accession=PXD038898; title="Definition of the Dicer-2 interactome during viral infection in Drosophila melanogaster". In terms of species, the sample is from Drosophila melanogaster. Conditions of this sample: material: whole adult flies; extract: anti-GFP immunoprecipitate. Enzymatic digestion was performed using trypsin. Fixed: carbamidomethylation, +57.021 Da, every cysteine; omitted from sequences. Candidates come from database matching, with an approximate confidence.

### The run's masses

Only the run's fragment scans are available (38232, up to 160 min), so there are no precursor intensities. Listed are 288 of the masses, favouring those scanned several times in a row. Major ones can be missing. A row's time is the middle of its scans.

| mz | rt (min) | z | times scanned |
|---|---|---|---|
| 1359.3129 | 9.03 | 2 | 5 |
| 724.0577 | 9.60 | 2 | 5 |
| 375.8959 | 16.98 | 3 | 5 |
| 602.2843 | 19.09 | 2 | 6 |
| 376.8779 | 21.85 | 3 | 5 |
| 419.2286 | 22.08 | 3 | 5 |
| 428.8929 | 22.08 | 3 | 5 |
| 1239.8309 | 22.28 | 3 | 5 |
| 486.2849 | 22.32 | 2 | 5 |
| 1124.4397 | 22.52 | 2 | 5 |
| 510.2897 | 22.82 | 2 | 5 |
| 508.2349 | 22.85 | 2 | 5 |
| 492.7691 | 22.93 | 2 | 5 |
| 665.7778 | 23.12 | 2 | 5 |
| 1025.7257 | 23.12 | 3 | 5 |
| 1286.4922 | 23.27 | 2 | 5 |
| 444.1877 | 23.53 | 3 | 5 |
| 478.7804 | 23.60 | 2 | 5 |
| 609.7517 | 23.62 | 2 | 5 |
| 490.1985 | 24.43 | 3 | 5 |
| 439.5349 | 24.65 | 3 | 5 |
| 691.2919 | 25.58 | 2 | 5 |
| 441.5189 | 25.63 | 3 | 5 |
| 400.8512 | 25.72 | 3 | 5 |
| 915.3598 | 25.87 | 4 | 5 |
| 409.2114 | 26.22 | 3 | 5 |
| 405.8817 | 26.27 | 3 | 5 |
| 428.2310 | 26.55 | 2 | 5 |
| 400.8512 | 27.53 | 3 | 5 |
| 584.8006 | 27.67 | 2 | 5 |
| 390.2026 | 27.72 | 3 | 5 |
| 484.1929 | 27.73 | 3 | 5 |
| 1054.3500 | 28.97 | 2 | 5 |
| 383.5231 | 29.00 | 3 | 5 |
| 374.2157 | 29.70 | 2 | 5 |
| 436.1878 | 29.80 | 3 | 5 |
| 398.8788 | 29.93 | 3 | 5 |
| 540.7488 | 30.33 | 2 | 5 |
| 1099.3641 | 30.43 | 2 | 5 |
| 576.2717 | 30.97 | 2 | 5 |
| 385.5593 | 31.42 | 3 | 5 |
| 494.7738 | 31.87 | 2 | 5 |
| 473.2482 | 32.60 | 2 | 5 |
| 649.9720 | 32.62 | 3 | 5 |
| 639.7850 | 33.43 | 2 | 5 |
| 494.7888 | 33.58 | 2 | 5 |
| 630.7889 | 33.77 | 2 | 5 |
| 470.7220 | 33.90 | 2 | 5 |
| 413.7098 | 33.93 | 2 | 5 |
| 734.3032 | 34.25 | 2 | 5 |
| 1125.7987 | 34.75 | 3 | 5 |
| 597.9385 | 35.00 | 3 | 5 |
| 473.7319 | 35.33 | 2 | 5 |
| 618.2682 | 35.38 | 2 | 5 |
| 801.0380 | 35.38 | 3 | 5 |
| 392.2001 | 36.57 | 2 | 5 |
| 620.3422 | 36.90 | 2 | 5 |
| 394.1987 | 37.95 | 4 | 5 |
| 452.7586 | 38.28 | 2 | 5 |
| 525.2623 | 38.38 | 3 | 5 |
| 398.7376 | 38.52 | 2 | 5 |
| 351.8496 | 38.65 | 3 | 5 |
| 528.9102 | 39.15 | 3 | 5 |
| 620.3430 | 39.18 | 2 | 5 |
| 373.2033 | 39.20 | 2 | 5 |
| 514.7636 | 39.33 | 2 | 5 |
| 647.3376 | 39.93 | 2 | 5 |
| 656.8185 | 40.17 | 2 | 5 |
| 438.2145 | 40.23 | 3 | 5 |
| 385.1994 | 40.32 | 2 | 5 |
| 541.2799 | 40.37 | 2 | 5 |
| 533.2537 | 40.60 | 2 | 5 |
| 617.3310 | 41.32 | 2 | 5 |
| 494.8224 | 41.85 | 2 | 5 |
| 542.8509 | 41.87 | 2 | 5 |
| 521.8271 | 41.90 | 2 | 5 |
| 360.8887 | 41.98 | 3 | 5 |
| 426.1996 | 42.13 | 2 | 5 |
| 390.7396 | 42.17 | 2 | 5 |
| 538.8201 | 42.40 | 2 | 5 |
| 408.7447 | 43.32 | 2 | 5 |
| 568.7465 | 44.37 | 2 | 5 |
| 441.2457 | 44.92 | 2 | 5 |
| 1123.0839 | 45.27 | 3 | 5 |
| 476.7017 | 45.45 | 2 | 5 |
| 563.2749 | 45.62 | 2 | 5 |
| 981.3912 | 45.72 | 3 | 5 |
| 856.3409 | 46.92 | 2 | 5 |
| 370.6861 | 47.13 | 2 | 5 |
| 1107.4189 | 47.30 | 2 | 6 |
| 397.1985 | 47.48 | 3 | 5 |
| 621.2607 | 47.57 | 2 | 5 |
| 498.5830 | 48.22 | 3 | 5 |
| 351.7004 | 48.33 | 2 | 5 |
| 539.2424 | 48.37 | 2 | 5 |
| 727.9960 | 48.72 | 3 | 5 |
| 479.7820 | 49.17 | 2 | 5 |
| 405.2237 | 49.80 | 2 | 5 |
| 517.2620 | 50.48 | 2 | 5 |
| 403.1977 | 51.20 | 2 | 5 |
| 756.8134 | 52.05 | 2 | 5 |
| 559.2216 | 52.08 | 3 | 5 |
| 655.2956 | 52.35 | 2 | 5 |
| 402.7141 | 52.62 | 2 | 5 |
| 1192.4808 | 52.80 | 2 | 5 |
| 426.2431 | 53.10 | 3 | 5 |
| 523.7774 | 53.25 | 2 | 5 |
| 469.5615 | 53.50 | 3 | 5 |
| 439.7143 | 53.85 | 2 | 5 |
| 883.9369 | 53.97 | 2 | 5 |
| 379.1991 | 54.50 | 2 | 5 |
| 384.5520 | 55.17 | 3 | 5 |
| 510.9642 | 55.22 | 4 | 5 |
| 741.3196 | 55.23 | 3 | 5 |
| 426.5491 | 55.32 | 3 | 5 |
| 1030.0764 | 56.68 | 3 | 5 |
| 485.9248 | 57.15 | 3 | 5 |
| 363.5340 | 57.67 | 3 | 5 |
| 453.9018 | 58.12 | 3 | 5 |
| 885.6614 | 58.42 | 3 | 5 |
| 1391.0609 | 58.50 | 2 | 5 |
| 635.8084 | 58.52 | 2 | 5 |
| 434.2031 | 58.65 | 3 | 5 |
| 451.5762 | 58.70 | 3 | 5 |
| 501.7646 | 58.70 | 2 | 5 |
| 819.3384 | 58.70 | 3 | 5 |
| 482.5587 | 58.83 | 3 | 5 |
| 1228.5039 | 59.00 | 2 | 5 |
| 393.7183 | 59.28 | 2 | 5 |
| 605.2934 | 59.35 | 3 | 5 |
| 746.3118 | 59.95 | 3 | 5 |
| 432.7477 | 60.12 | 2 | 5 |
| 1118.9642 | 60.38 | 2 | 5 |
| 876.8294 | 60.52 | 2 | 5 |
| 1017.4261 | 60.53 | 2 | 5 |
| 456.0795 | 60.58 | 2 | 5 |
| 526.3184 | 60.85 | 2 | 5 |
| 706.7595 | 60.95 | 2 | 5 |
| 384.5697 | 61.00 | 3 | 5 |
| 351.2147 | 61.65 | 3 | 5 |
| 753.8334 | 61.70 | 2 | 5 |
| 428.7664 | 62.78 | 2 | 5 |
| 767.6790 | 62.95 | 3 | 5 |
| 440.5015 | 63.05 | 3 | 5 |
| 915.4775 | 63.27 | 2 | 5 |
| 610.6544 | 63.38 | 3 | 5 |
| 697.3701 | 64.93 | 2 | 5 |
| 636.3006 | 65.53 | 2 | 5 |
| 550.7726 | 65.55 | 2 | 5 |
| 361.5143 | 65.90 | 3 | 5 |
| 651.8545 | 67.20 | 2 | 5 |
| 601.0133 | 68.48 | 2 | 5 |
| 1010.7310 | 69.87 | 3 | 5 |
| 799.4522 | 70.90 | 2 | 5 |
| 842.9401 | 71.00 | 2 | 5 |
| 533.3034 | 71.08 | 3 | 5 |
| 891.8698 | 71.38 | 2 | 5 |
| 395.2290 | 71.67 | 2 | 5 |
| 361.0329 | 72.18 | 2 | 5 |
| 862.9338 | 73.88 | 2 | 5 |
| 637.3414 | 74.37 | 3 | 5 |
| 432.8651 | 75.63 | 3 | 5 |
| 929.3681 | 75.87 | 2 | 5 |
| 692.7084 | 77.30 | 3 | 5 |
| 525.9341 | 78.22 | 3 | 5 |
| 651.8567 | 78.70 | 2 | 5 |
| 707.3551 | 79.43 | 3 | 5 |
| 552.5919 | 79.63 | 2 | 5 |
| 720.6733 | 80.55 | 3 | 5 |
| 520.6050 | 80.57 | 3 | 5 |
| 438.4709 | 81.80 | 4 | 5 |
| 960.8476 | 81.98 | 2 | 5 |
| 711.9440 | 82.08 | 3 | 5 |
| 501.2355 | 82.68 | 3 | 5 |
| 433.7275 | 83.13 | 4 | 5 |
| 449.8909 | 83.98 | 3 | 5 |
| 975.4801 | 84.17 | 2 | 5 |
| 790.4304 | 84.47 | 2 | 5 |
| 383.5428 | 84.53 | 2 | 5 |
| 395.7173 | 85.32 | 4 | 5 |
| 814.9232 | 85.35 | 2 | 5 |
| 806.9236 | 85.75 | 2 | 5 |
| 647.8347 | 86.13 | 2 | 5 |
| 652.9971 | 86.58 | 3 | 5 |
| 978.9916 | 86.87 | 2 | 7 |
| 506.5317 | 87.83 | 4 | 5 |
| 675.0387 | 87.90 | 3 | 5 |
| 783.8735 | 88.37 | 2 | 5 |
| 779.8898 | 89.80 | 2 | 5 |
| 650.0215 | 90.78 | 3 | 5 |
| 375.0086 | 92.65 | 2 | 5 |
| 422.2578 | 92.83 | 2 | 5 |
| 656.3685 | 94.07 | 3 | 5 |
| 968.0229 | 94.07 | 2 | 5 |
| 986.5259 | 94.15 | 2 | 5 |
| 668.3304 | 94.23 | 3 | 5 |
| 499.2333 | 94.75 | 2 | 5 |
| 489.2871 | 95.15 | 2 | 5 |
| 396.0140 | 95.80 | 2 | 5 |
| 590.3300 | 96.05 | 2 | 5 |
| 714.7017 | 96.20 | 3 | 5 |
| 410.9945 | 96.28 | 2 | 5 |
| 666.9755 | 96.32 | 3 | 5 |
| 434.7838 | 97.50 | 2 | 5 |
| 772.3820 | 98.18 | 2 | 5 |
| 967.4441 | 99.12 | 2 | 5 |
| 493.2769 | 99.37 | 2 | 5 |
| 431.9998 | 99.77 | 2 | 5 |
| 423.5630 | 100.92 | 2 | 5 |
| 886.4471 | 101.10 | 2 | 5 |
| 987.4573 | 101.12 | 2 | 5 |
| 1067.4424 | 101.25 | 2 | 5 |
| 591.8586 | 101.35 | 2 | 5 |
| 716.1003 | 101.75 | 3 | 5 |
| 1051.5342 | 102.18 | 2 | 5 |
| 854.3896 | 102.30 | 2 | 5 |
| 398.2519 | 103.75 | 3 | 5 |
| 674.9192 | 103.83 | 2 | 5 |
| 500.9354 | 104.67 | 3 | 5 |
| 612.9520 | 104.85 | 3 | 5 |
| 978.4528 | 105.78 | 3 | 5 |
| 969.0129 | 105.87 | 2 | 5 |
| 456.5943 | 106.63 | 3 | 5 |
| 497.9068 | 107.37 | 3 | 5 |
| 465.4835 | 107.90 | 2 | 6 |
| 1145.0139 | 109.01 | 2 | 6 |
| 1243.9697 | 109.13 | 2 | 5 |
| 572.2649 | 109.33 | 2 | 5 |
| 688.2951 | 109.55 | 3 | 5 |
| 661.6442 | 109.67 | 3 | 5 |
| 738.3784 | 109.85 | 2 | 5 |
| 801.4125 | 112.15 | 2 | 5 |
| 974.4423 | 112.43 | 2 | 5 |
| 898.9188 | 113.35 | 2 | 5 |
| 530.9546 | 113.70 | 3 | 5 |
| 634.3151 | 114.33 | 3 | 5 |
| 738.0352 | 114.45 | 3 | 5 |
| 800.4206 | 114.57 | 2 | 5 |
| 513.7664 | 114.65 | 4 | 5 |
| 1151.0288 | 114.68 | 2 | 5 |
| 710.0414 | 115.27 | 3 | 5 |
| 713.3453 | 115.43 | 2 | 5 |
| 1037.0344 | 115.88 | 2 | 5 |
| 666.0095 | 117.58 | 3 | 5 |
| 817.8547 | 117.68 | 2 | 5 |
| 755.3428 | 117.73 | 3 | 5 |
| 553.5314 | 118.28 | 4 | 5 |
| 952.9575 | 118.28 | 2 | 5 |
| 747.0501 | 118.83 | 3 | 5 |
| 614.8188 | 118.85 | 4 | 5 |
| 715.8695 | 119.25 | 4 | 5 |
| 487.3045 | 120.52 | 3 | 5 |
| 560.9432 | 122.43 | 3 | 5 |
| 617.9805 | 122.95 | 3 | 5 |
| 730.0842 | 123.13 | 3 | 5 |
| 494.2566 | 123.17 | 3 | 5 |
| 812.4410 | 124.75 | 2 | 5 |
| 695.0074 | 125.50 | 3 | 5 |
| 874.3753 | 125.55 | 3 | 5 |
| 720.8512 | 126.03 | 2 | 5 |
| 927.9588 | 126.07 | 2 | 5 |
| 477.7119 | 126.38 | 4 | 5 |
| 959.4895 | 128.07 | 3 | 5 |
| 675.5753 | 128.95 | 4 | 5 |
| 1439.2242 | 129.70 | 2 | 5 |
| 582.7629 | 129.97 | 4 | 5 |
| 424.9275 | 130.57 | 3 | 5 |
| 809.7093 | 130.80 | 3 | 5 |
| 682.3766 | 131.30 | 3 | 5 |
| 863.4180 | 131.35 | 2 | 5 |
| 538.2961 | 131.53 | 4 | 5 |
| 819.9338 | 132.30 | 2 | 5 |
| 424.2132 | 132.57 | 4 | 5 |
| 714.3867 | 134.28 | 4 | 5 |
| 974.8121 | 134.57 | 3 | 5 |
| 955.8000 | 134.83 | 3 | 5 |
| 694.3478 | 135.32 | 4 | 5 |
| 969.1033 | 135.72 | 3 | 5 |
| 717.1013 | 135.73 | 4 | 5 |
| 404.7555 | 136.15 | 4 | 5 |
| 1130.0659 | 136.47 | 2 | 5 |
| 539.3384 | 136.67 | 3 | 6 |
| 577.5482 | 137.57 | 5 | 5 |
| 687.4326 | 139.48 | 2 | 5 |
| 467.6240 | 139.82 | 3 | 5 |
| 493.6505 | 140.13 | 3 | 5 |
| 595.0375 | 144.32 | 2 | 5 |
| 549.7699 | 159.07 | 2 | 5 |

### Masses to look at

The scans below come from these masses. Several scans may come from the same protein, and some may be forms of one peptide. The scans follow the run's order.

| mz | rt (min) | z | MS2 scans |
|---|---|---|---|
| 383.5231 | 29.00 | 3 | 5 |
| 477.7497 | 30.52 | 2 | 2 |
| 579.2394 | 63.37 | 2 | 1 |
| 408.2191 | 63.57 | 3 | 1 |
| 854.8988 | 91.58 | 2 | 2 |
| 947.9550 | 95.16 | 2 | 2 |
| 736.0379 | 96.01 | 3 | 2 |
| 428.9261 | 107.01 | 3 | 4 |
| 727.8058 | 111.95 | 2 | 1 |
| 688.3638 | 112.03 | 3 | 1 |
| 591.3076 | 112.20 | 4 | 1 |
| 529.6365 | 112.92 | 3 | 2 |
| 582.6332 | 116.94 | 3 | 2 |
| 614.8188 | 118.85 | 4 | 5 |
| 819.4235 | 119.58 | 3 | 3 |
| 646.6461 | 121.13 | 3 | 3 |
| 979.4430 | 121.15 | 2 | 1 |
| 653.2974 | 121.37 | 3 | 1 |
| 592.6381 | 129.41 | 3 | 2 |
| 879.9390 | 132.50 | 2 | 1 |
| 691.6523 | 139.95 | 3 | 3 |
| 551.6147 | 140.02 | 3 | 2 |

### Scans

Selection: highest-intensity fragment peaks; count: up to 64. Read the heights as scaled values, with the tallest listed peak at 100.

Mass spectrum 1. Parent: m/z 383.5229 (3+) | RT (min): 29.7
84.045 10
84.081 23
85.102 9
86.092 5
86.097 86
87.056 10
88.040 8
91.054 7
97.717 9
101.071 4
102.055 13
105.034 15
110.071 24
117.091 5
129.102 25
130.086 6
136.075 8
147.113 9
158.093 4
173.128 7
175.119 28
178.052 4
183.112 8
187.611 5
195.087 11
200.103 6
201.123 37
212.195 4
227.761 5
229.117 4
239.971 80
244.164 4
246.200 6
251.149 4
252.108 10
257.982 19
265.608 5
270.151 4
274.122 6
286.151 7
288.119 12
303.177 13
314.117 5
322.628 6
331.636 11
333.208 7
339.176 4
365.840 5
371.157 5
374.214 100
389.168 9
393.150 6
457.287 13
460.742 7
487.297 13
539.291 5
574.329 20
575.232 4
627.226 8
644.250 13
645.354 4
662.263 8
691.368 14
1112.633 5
Candidate sequences: {"NHHGESIAQR": "99%"}
From: Spectrin alpha chain (alpha-Spec, P13395)
Fragment ions: y1 at 175.119, y2 at 303.177, y3 at 374.214, y3^2+ at 187.611, y4 at 487.297, y5 at 574.329, b2 at 252.108, b3 at 389.168, b3^2+ at 195.087, b5 at 575.232, b5^2+ at 288.119, b6 at 662.263, b6^2+ at 331.636, y1-NH3 at 158.093, y2-NH3 at 286.151, b3-H2O at 371.157, b6-H2O at 644.250, b6-H2O^2+ at 322.628, a1 at 87.056, internal SI-CO at 173.128, internal SI-H2O at 183.112, internal AQ at 200.103, internal SI at 201.123, immonium E-H2O at 84.045, immonium L/I at 86.097, immonium Q at 101.071, immonium E at 102.055, immonium H at 110.071

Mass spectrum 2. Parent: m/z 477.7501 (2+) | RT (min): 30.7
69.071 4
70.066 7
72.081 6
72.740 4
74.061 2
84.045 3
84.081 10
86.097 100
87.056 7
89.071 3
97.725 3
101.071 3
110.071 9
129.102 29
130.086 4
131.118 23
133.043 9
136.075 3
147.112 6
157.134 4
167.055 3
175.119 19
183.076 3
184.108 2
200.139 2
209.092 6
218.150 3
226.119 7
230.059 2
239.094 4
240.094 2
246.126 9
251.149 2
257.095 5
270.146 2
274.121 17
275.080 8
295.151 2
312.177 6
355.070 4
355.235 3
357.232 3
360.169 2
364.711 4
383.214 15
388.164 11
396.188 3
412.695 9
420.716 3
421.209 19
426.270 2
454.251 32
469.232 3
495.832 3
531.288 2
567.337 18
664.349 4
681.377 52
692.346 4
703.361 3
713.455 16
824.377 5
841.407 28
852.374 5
Candidate sequences: {"ICNLAAHR": "99%"}
From: Spectrin alpha chain (alpha-Spec, P13395)
Fragment ions: y1 at 175.119, y2 at 312.177, y3 at 383.214, y4 at 454.251, y5 at 567.337, y6 at 681.377, y7 at 841.407, y7^2+ at 421.209, b2 at 274.121, b3 at 388.164, y2-NH3 at 295.151, y6-NH3 at 664.349, y7-NH3 at 824.377, y7-NH3^2+ at 412.695, a2 at 246.126, a3 at 360.169, prec-NH3^2+ at 469.232, internal CN at 275.080, immonium L/I at 86.097, immonium N at 87.056, immonium H at 110.071, immonium C(cam) at 133.043

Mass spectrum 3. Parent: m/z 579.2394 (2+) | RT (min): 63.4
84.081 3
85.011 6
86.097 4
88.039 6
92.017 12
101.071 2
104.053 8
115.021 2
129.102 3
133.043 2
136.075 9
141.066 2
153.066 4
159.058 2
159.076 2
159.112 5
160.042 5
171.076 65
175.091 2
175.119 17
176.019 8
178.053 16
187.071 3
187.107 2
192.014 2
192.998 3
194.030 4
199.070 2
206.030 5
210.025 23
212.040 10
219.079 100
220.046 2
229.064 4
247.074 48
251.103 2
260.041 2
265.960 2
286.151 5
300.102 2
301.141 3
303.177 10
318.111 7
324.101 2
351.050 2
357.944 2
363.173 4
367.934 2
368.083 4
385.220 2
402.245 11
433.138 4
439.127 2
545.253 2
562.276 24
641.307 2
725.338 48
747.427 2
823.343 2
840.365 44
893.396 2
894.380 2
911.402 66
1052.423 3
Candidate sequences: {"DMADYCVQR": "99%"}
From: Spectrin alpha chain (alpha-Spec, P13395)
Fragment ions: y1 at 175.119, y2 at 303.177, y3 at 402.245, y4 at 562.276, y5 at 725.338, y5^2+ at 363.173, y6 at 840.365, y7 at 911.402, b2 at 247.074, b3 at 318.111, b4 at 433.138, y2-NH3 at 286.151, y3-NH3 at 385.220, y4-NH3 at 545.253, y6-NH3 at 823.343, y7-H2O at 893.396, y7-NH3 at 894.380, b2-H2O at 229.064, b3-H2O at 300.102, a1 at 88.039, a2 at 219.079, internal AD-CO at 159.076, internal AD at 187.071, internal YC at 324.101, internal DYC at 439.127, immonium Q at 101.071, immonium M at 104.053, immonium C(cam) at 133.043, immonium Y at 136.075

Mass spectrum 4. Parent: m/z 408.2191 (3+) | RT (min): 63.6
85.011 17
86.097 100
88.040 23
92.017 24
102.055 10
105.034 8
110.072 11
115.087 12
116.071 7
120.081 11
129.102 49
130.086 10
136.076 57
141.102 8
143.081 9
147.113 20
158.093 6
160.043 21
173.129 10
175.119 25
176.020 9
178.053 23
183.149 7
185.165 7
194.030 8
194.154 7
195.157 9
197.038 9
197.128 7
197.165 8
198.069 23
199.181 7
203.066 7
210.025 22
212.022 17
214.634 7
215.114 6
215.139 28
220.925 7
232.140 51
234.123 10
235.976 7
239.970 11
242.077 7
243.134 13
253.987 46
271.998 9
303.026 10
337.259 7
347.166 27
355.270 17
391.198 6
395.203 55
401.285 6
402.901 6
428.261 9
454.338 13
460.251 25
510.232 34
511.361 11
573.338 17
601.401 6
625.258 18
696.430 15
Candidate sequences: {"KLLVGSDDYGR": "99%"}
From: Spectrin alpha chain (alpha-Spec, P13395)
Fragment ions: y1 at 175.119, y2 at 232.140, y3 at 395.203, y4 at 510.232, y5 at 625.258, b3 at 355.270, b4 at 454.338, b5 at 511.361, y1-NH3 at 158.093, y2-NH3 at 215.114, b3-H2O at 337.259, immonium L/I at 86.097, immonium D at 88.040, immonium Y at 136.076

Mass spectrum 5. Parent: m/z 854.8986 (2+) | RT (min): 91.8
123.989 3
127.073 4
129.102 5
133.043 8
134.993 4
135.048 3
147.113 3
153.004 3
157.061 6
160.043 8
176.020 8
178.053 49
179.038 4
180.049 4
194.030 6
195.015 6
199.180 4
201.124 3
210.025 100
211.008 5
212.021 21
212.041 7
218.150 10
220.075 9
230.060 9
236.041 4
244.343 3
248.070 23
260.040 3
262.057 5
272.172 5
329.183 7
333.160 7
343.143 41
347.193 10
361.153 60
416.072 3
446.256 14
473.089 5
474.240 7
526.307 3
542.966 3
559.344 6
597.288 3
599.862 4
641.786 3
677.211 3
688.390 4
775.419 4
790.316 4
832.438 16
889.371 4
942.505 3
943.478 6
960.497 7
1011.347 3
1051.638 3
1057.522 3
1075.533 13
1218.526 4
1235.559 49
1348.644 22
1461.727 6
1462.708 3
Candidate sequences: {"CSLICDQGSELVEAK": "99%"}
From: Spectrin alpha chain (alpha-Spec, P13395)
Fragment ions: y1 at 147.113, y2 at 218.150, y3 at 347.193, y4 at 446.256, y5 at 559.344, y6 at 688.390, y7 at 775.419, y8 at 832.438, y9 at 960.497, y10 at 1075.533, y11 at 1235.559, y12 at 1348.644, y13 at 1461.727, b2 at 248.070, b3 at 361.153, b4 at 474.240, y1-H2O at 129.102, y2-NH3 at 201.124, y3-H2O at 329.183, y9-NH3 at 943.478, y10-H2O at 1057.522, y11-NH3 at 1218.526, b2-H2O at 230.060, b3-H2O at 343.143, a1 at 133.043, a2 at 220.075, a3 at 333.160

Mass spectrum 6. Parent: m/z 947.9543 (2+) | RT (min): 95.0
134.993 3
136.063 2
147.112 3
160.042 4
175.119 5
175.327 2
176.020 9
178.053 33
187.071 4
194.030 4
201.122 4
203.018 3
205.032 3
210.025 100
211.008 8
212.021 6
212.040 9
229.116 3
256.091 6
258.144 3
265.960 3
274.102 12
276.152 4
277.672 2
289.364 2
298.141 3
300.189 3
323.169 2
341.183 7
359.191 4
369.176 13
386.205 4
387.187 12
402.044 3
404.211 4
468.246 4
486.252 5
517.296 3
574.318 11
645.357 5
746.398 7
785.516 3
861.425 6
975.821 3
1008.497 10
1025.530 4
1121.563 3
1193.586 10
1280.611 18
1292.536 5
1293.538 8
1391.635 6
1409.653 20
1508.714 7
Candidate sequences: {"ADSLVESGQFDTAGIQEK": "99%"}
From: Spectrin alpha chain (alpha-Spec, P13395)
Fragment ions: y1 at 147.112, y2 at 276.152, y3 at 404.211, y4 at 517.296, y5 at 574.318, y6 at 645.357, y7 at 746.398, y8 at 861.425, y9 at 1008.497, y11 at 1193.586, y12 at 1280.611, y13 at 1409.653, y14 at 1508.714, b2 at 187.071, b3 at 274.102, b4 at 387.187, b5 at 486.252, y2-H2O at 258.144, y3-H2O at 386.205, y13-H2O at 1391.635, b3-H2O at 256.091, b4-H2O at 369.176, b5-H2O at 468.246, a4 at 359.191, internal SL at 201.122, internal VE at 229.116, internal SLV at 300.189

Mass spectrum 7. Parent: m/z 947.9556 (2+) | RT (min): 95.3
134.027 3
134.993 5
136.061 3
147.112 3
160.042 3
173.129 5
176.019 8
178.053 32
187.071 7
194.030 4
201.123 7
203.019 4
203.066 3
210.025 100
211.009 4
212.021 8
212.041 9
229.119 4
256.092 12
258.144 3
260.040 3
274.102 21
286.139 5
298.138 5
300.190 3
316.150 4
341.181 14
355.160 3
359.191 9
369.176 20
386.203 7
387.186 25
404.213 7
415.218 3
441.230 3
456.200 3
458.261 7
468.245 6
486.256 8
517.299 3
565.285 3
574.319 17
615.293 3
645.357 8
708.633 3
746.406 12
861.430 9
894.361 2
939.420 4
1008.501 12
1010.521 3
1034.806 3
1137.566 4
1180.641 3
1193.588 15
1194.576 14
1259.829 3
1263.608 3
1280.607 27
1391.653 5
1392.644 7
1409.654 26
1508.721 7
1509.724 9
The same precursor as scan 6 and at about the same time. Recurring here: scan 6's y6, y7, y8, y9, y11, y12, y13 and y14.
Candidate sequences: {"ADSLVESGQFDTAGIQEK": "99%"}
From: Spectrin alpha chain (alpha-Spec, P13395)
Fragment ions: y1 at 147.112, y3 at 404.213, y4 at 517.299, y5 at 574.319, y6 at 645.357, y7 at 746.406, y8 at 861.430, y9 at 1008.501, y11 at 1193.588, y12 at 1280.607, y13 at 1409.654, y14 at 1508.721, b2 at 187.071, b3 at 274.102, b4 at 387.186, b5 at 486.256, b6 at 615.293, y2-H2O at 258.144, y3-H2O at 386.203, y13-H2O at 1391.653, y13-NH3 at 1392.644, b3-H2O at 256.092, b4-H2O at 369.176, b5-H2O at 468.245, a4 at 359.191, a5 at 458.261, internal SL-CO at 173.129, internal SL at 201.123, internal DS at 203.066, internal VE at 229.119, internal DSL-H2O at 298.138, internal SLV at 300.190, internal DSL at 316.150, internal DSLV at 415.218, y14 M+1 at 1509.724

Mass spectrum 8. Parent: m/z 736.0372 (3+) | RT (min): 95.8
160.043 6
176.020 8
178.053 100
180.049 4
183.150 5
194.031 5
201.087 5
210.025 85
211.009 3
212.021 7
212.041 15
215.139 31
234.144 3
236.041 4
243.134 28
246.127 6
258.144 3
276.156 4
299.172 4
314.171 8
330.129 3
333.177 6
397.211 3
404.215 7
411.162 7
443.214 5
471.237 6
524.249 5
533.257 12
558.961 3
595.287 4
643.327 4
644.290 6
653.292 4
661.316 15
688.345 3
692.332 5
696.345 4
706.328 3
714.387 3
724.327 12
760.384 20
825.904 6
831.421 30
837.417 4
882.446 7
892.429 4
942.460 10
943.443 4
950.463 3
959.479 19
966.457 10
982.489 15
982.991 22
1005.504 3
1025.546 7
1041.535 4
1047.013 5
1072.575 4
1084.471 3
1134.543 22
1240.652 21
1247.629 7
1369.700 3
Candidate sequences: {"LEAELGSHEPAIQAVQEAGEK": "99%"}
From: Spectrin alpha chain (alpha-Spec, P13395)
Fragment ions: y2 at 276.156, y3 at 333.177, y4 at 404.215, y5 at 533.257, y6 at 661.316, y7 at 760.384, y8 at 831.421, y9 at 959.479, y10 at 1072.575, y12 at 1240.652, y13 at 1369.700, y16^2+ at 825.904, y17^2+ at 882.446, y19^2+ at 982.489, y20^2+ at 1047.013, b2 at 243.134, b3 at 314.171, b4 at 443.214, b8 at 837.417, b9 at 966.457, b11 at 1134.543, b12 at 1247.629, b13^2+ at 688.345, y2-H2O at 258.144, y6-NH3 at 644.290, y9-NH3 at 942.460, y9-H2O^2+ at 471.237, a2 at 215.139, internal EA at 201.087, internal QAV at 299.172, internal EAE at 330.129, internal GSHE at 411.162, y19^2+ M+1 at 982.991

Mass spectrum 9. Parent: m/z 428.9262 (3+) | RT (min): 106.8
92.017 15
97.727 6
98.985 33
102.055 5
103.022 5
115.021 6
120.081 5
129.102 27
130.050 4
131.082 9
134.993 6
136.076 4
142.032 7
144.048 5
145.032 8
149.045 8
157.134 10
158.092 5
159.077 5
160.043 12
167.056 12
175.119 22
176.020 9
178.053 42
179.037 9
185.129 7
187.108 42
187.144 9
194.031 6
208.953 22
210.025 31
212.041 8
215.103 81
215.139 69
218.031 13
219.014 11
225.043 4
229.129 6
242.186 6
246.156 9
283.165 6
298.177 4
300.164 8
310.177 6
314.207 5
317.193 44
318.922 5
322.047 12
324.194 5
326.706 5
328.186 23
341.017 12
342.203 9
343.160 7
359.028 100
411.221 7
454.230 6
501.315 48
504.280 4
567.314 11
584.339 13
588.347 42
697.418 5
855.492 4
Candidate sequences: {"LKLDNLSALAAR": "99%"}
From: Spectrin alpha chain (alpha-Spec, P13395)
Fragment ions: y1 at 175.119, y2 at 246.156, y3 at 317.193, y5 at 501.315, y6 at 588.347, b2 at 242.186, b5 at 584.339, b6 at 697.418, b8 at 855.492, y1-NH3 at 158.092, y2-NH3 at 229.129, y3-NH3 at 300.164, b5-NH3 at 567.314, internal LDN at 343.160

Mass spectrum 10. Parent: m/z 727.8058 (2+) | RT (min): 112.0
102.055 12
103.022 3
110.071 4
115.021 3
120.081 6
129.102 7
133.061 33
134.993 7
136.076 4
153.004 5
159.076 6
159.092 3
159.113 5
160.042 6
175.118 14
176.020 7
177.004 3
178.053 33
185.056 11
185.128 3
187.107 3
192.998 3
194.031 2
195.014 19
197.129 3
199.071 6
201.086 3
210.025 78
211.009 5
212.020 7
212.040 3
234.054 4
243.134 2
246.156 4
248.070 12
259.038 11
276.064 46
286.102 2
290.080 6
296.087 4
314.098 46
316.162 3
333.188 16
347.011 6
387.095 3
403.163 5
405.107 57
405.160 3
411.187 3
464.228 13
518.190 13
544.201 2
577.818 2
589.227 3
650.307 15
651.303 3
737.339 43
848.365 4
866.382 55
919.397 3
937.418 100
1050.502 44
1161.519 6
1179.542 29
Candidate sequences: {"DCELAESWMSAR": "99%"}
From: Spectrin alpha chain (alpha-Spec, P13395)
Fragment ions: y1 at 175.118, y2 at 246.156, y3 at 333.188, y4 at 464.228, y5 at 650.307, y6 at 737.339, y7 at 866.382, y8 at 937.418, y9 at 1050.502, y10 at 1179.542, b2 at 276.064, b3 at 405.107, b4 at 518.190, b5 at 589.227, y3-NH3 at 316.162, y7-H2O at 848.365, b3-H2O at 387.095, a2 at 248.070, internal SA at 159.076, internal LA at 185.128, internal AE at 201.086, internal EL at 243.134, internal CE at 290.080, internal CEL at 403.163, internal SWM at 405.160, immonium E at 102.055, immonium W at 159.092

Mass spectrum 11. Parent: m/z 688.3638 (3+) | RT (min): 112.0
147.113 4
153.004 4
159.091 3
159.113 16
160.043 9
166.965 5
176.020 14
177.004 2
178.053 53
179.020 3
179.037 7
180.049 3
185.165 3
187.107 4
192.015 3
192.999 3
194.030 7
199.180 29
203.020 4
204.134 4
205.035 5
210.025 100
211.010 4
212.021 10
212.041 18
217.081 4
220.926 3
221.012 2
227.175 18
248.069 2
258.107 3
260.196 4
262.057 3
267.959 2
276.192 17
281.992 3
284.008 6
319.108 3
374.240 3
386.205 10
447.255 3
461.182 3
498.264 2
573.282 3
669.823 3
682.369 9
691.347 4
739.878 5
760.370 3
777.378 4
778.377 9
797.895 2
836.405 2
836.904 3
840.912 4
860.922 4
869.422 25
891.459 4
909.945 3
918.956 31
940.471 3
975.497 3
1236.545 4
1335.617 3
Candidate sequences: {"LLVGSDDYGRDLTGVQNLK": "99%"}
From: Spectrin alpha chain (alpha-Spec, P13395)
Fragment ions: y1 at 147.113, y2 at 260.196, y3 at 374.240, y12^2+ at 682.369, y13^2+ at 739.878, y15^2+ at 840.912, y16^2+ at 869.422, y17^2+ at 918.956, y18^2+ at 975.497, b2 at 227.175, y17-H2O^2+ at 909.945, b16-NH3^2+ at 836.904, a2 at 199.180, internal TGVQ at 386.205

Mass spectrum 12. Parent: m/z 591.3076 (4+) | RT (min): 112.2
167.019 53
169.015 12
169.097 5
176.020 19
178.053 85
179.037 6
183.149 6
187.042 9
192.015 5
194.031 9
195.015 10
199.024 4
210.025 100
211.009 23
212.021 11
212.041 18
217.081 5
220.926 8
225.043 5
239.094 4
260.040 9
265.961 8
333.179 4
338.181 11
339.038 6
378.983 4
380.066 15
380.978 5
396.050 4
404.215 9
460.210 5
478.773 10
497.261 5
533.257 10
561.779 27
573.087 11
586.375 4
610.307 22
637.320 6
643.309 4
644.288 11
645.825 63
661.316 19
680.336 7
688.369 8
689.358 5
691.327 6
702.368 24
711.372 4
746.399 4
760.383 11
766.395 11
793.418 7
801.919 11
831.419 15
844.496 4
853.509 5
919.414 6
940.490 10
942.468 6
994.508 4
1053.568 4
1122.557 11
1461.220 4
Compared with scan 8, the neutral mass is about 156.11 Da heavier. Shared peaks include that scan's y3, y4, y5, y6, y7 and y8. Shifted by that mass, divided by the ion's charge: that scan's b9 to 1122.557 (b10 here), b13^2+ to 766.395 (b14^2+ here).
Candidate sequences: {"RLEAELGSHEPAIQAVQEAGEK": "99%"}
From: Spectrin alpha chain (alpha-Spec, P13395)
Fragment ions: y3 at 333.179, y4 at 404.215, y5 at 533.257, y6 at 661.316, y7 at 760.383, y8 at 831.419, b9^2+ at 497.261, b10 at 1122.557, b10^2+ at 561.779, b11^2+ at 610.307, b12^2+ at 645.825, b13^2+ at 702.368, b14^2+ at 766.395, b15^2+ at 801.919, y6-H2O at 643.309, y6-NH3 at 644.288, b12-NH3^2+ at 637.320

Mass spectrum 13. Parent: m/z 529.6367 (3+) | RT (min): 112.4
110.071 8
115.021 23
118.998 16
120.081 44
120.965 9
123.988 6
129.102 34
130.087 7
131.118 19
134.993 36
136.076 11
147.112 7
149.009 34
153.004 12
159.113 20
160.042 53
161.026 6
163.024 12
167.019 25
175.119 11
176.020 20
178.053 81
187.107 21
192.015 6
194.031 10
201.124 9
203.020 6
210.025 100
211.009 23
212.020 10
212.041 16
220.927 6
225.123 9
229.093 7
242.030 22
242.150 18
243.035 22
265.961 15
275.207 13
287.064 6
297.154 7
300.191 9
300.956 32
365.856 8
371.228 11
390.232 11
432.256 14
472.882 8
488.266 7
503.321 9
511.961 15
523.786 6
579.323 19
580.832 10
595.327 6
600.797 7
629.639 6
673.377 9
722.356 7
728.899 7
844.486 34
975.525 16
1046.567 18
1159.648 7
Candidate sequences: {"IQSVLAMGGNLIDKK": "99%"}
From: Spectrin alpha chain (alpha-Spec, P13395)
Fragment ions: y1 at 147.112, y2 at 275.207, y3 at 390.232, y4 at 503.321, y8 at 844.486, y9 at 975.525, y9^2+ at 488.266, y10 at 1046.567, y10^2+ at 523.786, y11 at 1159.648, y13^2+ at 673.377, b2 at 242.150, y1-H2O at 129.102, y1-NH3 at 130.087, y3-NH3^2+ at 187.107, y5-NH3^2+ at 300.191, y14-NH3^2+ at 728.899, b2-NH3 at 225.123

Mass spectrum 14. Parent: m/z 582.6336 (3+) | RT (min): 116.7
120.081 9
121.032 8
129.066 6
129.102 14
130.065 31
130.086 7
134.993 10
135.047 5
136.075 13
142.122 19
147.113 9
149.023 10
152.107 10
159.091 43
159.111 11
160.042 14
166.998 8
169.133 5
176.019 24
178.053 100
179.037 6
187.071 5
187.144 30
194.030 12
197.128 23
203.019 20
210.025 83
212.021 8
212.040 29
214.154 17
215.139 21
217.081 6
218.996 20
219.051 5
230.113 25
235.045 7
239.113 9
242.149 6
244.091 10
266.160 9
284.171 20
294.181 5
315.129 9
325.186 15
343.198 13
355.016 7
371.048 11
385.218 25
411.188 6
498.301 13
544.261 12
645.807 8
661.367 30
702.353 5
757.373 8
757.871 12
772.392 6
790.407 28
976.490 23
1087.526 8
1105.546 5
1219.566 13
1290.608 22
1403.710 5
Candidate sequences: {"LTQIADQWEYLTHK": "99%"}
From: Spectrin alpha chain (alpha-Spec, P13395)
Fragment ions: y1 at 147.113, y2 at 284.171, y3 at 385.218, y4 at 498.301, y5 at 661.367, y6 at 790.407, y7 at 976.490, y9 at 1219.566, y10 at 1290.608, y10^2+ at 645.807, y11^2+ at 702.353, b2 at 215.139, b3 at 343.198, y1-H2O at 129.102, y1-NH3 at 130.086, y2-H2O at 266.160, y6-H2O at 772.392, y8-NH3 at 1087.526, y8-NH3^2+ at 544.261, y12-H2O^2+ at 757.373, y12-NH3^2+ at 757.871, b2-H2O at 197.128, b3-H2O at 325.186, a2 at 187.144, internal AD at 187.071, internal QI-CO at 214.154, internal TQ at 230.113, internal TH at 239.113, internal QI at 242.149, internal DQ at 244.091, internal ADQ at 315.129, immonium Y at 136.075, immonium W at 159.091

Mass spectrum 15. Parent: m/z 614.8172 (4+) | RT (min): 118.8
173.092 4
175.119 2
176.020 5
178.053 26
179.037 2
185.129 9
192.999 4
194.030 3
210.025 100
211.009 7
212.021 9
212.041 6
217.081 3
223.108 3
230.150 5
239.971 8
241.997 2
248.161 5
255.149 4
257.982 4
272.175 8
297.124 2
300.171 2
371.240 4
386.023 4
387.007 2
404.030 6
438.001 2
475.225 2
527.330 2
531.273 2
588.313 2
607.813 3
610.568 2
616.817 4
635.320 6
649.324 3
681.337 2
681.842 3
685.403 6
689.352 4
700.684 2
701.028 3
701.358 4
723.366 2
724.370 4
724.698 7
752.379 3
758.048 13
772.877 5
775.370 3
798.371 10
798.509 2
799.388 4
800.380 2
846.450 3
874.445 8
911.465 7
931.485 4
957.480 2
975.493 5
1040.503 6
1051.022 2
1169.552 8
Candidate sequences: {"AITAADRPYVTKEELYCNLTK": "99%"}
From: Spectrin alpha chain (alpha-Spec, P13395)
Fragment ions: y2 at 248.161, y5 at 635.320, y6 at 798.371, y7 at 911.465, y8 at 1040.503, y9 at 1169.552, y10^2+ at 649.324, y15^2+ at 957.480, y17^3+ at 700.684, y18^3+ at 724.370, y19^3+ at 758.048, b2 at 185.129, y2-H2O at 230.150, prec-NH3^4+ at 610.568, y18^3+ M+1 at 724.698

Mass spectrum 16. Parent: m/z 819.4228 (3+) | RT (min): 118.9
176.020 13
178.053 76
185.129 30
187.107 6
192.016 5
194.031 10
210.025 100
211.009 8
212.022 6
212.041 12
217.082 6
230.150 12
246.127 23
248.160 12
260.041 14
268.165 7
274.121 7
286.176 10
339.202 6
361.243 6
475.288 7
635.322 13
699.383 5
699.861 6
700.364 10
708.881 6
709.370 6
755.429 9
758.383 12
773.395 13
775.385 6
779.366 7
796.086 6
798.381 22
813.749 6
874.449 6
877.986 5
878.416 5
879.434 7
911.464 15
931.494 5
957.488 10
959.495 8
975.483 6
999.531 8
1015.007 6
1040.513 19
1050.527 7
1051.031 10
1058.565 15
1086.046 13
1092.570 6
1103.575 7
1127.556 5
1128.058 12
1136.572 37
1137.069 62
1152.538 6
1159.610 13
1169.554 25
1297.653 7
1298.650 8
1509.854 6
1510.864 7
Same neutral mass as scan 15, in a different charge state and at about the same time. Recurring here: scan 15's b2, y2, y5, y6, y7, y8, y9 and y15^2+.
Candidate sequences: {"AITAADRPYVTKEELYCNLTK": "99%"}
From: Spectrin alpha chain (alpha-Spec, P13395)
Fragment ions: y2 at 248.160, y3 at 361.243, y4 at 475.288, y5 at 635.322, y6 at 798.381, y7 at 911.464, y8 at 1040.513, y9 at 1169.554, y10 at 1297.653, y14^2+ at 879.434, y15^2+ at 957.488, y16^2+ at 1015.007, y17^2+ at 1050.527, y18^2+ at 1086.046, y19^2+ at 1136.572, b2 at 185.129, b3 at 286.176, b7 at 699.383, b9 at 959.495, b10 at 1058.565, b11 at 1159.610, b13^2+ at 708.881, b14^2+ at 773.395, y2-H2O at 230.150, y9-NH3 at 1152.538, y19-H2O^2+ at 1127.556, y19-NH3^2+ at 1128.058, b3-H2O at 268.165, b4-H2O at 339.202, b13-NH3^2+ at 700.364, a9 at 931.494, prec-NH3^3+ at 813.749, y17^2+ M+1 at 1051.031, y19^2+ M+1 at 1137.069, y10 M+1 at 1298.650

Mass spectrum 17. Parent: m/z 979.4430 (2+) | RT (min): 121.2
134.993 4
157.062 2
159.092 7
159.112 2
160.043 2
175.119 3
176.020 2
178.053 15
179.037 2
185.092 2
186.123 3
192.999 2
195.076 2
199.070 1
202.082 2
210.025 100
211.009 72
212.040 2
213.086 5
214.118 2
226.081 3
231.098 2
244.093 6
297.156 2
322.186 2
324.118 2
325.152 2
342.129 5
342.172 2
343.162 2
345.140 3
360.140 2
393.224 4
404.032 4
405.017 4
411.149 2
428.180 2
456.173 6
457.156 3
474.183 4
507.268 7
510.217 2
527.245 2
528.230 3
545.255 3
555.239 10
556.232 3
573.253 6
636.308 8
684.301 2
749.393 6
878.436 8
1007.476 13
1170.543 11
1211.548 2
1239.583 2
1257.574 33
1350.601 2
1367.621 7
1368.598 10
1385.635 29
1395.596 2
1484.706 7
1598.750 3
Candidate sequences: {"ETENVQSYEEIENAFR": "99%"}
From: Spectrin alpha chain (alpha-Spec, P13395)
Fragment ions: y1 at 175.119, y2 at 322.186, y3 at 393.224, y4 at 507.268, y5 at 636.308, y6 at 749.393, y7 at 878.436, y8 at 1007.476, y9 at 1170.543, y10 at 1257.574, y11 at 1385.635, y12 at 1484.706, y13 at 1598.750, b2 at 231.098, b3 at 360.140, b4 at 474.183, b5 at 573.253, y11-H2O at 1367.621, y11-NH3 at 1368.598, b2-H2O at 213.086, b3-H2O at 342.129, b4-H2O at 456.173, b4-NH3 at 457.156, b5-H2O at 555.239, b5-NH3 at 556.232, a5 at 545.255, internal NV-CO at 186.123, internal NV at 214.118, internal EN-H2O at 226.081, internal EN at 244.093, internal ENV-H2O at 325.152, internal ENV at 343.162, internal TEN at 345.140

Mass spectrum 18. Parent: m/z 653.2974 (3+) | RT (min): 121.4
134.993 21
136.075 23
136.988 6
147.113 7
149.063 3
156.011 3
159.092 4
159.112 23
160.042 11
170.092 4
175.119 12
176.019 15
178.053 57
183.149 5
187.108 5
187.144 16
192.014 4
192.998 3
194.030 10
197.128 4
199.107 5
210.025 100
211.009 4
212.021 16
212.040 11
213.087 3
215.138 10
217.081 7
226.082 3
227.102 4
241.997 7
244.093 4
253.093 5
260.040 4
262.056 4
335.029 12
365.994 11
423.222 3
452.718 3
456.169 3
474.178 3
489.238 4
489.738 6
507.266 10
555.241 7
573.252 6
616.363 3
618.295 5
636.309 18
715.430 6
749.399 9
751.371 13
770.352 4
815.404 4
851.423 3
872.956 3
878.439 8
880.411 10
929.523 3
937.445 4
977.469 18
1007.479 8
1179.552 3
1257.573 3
Same neutral mass as scan 17, in a different charge state and at about the same time. Recurring here: scan 17's b5, y1, y4, y5, y6, y7, y8 and y10.
Candidate sequences: {"ETENVQSYEEIENAFR": "99%"}
From: Spectrin alpha chain (alpha-Spec, P13395)
Fragment ions: y1 at 175.119, y4 at 507.266, y5 at 636.309, y6 at 749.399, y7 at 878.439, y8 at 1007.479, y10 at 1257.573, b4 at 474.178, b5 at 573.252, y5-H2O at 618.295, b2-H2O at 213.087, b4-H2O at 456.169, b5-H2O at 555.241, immonium Y at 136.075

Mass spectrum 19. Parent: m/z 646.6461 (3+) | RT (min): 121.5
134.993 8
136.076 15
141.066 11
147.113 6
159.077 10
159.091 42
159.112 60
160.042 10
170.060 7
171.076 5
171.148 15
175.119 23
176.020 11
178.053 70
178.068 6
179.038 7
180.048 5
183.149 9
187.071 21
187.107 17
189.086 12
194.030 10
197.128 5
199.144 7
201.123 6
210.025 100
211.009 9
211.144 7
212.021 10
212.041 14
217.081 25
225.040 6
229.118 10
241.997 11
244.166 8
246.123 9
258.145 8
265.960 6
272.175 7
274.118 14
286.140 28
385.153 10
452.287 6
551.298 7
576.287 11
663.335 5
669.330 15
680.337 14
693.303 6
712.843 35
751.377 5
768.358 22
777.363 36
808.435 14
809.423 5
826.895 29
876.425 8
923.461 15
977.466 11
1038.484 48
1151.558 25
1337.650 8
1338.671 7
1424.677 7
Candidate sequences: {"ADVVESWIDDKENYVR": "99%"}
From: Spectrin alpha chain (alpha-Spec, P13395)
Fragment ions: y1 at 175.119, y4 at 551.298, y5 at 680.337, y6 at 808.435, y7 at 923.461, y8 at 1038.484, y9 at 1151.558, y9^2+ at 576.287, y10 at 1337.650, y10^2+ at 669.330, y11 at 1424.677, y11^2+ at 712.843, y12^2+ at 777.363, y13^2+ at 826.895, y14^2+ at 876.425, b2 at 187.071, b3 at 286.140, y12-H2O^2+ at 768.358, a2 at 159.077, a3 at 258.145, internal VV-CO at 171.148, internal ES-CO at 189.086, internal VV at 199.144, internal VE-CO at 201.123, internal ES at 217.081, internal VE at 229.118, internal SW-CO at 246.123, internal SW at 274.118, immonium Y at 136.076, immonium W at 159.091

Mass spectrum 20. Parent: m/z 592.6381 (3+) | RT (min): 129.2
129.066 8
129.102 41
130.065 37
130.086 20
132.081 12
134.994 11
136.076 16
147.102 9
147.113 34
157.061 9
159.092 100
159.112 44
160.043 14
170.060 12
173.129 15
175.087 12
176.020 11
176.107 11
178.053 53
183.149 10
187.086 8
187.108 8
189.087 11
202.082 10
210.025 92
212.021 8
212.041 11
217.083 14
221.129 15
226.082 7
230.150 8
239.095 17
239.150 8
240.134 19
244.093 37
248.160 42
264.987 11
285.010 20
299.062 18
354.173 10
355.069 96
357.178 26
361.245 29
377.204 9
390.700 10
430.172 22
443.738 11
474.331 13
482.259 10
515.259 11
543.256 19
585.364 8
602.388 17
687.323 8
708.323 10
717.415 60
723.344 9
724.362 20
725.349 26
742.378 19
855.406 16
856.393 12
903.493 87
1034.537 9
Candidate sequences: {"QKEINEMWDQIITK": "99%"}
From: Spectrin alpha chain (alpha-Spec, P13395)
Fragment ions: y1 at 147.113, y2 at 248.160, y3 at 361.245, y4 at 474.331, y5 at 602.388, y6 at 717.415, y7 at 903.493, y8 at 1034.537, b6 at 742.378, y1-H2O at 129.102, y1-NH3 at 130.086, y2-H2O at 230.150, y5-NH3 at 585.364, y7-NH3^2+ at 443.738, b2-H2O at 239.150, b2-NH3 at 240.134, b4-NH3 at 482.259, b6-H2O at 724.362, b6-NH3 at 725.349, b7-H2O at 855.406, b7-NH3 at 856.393, internal NE-H2O at 226.082, internal NE at 244.093, internal EIN at 357.178, internal WDQ at 430.172, internal WDQI at 543.256, immonium W at 159.092

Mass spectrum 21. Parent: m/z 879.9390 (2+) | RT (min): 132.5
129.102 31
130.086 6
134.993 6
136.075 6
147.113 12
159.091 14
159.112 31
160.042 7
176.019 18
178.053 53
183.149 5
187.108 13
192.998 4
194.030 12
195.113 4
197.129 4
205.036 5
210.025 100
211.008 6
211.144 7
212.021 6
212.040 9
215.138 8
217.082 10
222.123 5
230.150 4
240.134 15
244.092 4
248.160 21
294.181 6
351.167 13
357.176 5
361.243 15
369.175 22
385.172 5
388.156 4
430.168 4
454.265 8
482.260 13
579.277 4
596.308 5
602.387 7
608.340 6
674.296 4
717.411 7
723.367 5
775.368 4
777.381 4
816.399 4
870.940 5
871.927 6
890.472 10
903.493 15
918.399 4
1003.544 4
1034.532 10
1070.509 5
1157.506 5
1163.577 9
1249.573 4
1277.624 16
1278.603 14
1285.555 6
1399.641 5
Relative to scan 20, the neutral mass is about 17.03 Da lighter. Shared peaks include scan 20's y1, y2, y3, y5, y6, y7 and y8.
Candidate sequences: {"[Gln->pyro-Glu]-QKEINEMWDQIITK": "99%"}
From: Spectrin alpha chain (alpha-Spec, P13395)
Fragment ions: y1 at 147.113, y2 at 248.160, y3 at 361.243, y5 at 602.387, y6 at 717.411, y7 at 903.493, y8 at 1034.532, y9 at 1163.577, y10 at 1277.624, b2 at 240.134, b3 at 369.175, b4 at 482.260, b5 at 596.308, b9 at 1157.506, b10 at 1285.555, y1-H2O at 129.102, y1-NH3 at 130.086, y2-H2O at 230.150, b2-H2O at 222.123, b3-H2O at 351.167, b5-NH3 at 579.277, a4 at 454.265, prec-H2O^2+ at 870.940, internal EIN at 357.176, immonium W at 159.091

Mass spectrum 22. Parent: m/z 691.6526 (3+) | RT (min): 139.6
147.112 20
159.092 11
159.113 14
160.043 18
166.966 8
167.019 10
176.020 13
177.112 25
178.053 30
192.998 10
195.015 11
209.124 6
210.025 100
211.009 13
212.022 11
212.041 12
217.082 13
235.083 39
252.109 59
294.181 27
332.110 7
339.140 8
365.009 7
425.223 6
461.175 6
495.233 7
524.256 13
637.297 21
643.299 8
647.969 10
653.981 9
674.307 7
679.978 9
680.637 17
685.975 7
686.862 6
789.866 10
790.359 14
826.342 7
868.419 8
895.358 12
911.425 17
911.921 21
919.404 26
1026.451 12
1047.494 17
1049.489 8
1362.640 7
Candidate sequences: {"NHSGVSEDSLKEFSMMFK": "99%"}
From: Spectrin alpha chain (alpha-Spec, P13395)
Fragment ions: y1 at 147.112, y2 at 294.181, y3 at 425.223, y5 at 643.299, y6 at 790.359, y7 at 919.404, y8 at 1047.494, y8^2+ at 524.256, y11 at 1362.640, y13^2+ at 789.866, y16^2+ at 911.425, b2 at 252.109, b3 at 339.140, b5 at 495.233, b8 at 826.342, b10 at 1026.451, b2-NH3 at 235.083, b9-H2O at 895.358, prec-NH3^3+ at 685.975, internal SE at 217.082, internal SED at 332.110, y16^2+ M+1 at 911.921

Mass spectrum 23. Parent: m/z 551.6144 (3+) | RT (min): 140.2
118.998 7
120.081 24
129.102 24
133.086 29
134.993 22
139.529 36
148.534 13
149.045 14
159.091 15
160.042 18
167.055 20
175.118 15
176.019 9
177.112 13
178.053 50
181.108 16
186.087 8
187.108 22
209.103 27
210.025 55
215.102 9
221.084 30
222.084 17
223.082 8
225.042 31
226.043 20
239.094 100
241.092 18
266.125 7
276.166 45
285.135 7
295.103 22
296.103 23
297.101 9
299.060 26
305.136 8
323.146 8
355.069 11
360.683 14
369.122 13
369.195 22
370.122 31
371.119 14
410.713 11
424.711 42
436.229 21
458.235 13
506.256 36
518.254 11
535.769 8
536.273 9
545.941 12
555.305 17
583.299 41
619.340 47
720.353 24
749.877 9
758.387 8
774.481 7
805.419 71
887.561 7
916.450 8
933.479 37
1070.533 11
Candidate sequences: {"HANLFHQWLTETR": "99%"}
From: Spectrin alpha chain (alpha-Spec, P13395)
Fragment ions: y1 at 175.118, y2 at 276.166, y4 at 506.256, y5 at 619.340, y6 at 805.419, y7 at 933.479, y8 at 1070.533, y8^2+ at 535.769, y12^2+ at 758.387, b2 at 209.103, b3 at 323.146, b4 at 436.229, b5 at 583.299, b6 at 720.353, b6^2+ at 360.683, b7^2+ at 424.711, y7-NH3 at 916.450, y7-H2O^2+ at 458.235, y12-NH3^2+ at 749.877, b3-H2O at 305.136, a2 at 181.108, a5 at 555.305, prec-NH3^3+ at 545.941, internal AN at 186.087, internal HQ at 266.125, internal FH at 285.135, immonium F at 120.081, immonium W at 159.091, y8^2+ M+1 at 536.273

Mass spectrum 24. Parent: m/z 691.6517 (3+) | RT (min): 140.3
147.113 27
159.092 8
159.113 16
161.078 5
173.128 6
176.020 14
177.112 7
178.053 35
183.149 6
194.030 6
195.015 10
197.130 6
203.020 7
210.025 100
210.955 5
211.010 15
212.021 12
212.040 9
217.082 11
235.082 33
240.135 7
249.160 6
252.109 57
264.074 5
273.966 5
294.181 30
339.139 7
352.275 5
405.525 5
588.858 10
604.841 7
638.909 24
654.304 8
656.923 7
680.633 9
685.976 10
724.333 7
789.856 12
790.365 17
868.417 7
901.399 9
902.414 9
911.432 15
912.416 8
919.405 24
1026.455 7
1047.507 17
Same precursor as scan 22. Recurring here: scan 22's b10, y1, y2, y6, y7, y8, y13^2+ and y16^2+.
Candidate sequences: {"NHSGVSEDSLKEFSMMFK": "90%"}
From: Spectrin alpha chain (alpha-Spec, P13395)
Fragment ions: y1 at 147.113, y2 at 294.181, y6 at 790.365, y7 at 919.405, y8 at 1047.507, y13^2+ at 789.856, y16^2+ at 911.432, b2 at 252.109, b3 at 339.139, b10 at 1026.455, y7-H2O at 901.399, y16-H2O^2+ at 902.414, b2-NH3 at 235.082, prec-NH3^3+ at 685.976, internal SE at 217.082

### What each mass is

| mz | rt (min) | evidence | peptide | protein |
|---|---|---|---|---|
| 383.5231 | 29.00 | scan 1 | NHHGESIAQR | alpha-Spec |
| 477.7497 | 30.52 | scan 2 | ICNLAAHR | alpha-Spec |
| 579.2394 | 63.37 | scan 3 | DMADYCVQR | alpha-Spec |
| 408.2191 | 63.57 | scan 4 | KLLVGSDDYGR | alpha-Spec |
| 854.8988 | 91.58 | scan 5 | CSLICDQGSELVEAK | alpha-Spec |
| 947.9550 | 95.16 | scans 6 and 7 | ADSLVESGQFDTAGIQEK | alpha-Spec |
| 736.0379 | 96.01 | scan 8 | LEAELGSHEPAIQAVQEAGEK | alpha-Spec |
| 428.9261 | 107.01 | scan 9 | LKLDNLSALAAR | alpha-Spec |
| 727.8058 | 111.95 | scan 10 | DCELAESWMSAR | alpha-Spec |
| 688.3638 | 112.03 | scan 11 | LLVGSDDYGRDLTGVQNLK | alpha-Spec |
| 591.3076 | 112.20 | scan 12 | RLEAELGSHEPAIQAVQEAGEK | alpha-Spec |
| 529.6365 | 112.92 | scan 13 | IQSVLAMGGNLIDKK | alpha-Spec |
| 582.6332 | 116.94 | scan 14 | LTQIADQWEYLTHK | alpha-Spec |
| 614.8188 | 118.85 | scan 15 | AITAADRPYVTKEELYCNLTK | alpha-Spec |
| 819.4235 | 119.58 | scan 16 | AITAADRPYVTKEELYCNLTK | alpha-Spec |
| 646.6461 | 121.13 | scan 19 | ADVVESWIDDKENYVR | alpha-Spec |
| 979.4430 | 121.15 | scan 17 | ETENVQSYEEIENAFR | alpha-Spec |
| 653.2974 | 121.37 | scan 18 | ETENVQSYEEIENAFR | alpha-Spec |
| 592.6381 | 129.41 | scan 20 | QKEINEMWDQIITK | alpha-Spec |
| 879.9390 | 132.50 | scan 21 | [Gln->pyro-Glu]-QKEINEMWDQIITK | alpha-Spec |
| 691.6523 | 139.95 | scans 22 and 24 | NHSGVSEDSLKEFSMMFK | alpha-Spec |
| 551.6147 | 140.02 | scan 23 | HANLFHQWLTETR | alpha-Spec |

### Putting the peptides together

- Scans 1, 2, 3, 4, 5, 6, 7, 8, 9, 10, 11, 12, 13, 14, 15, 16, 17, 18, 19, 20, 21, 22, 23 and 24: 19 peptides of Spectrin alpha chain (alpha-Spec, P13395). These scans cover residues 1262-1275, 1401-1412, 1554-1568, 1581-1594, 1669-1686, 1697-1704, 1732-1751, 1756-1777, 1874-1898, 1904-1915, 1933-1948, 2161-2173, 2258-2275 and 2341-2386 of its 2415 residues.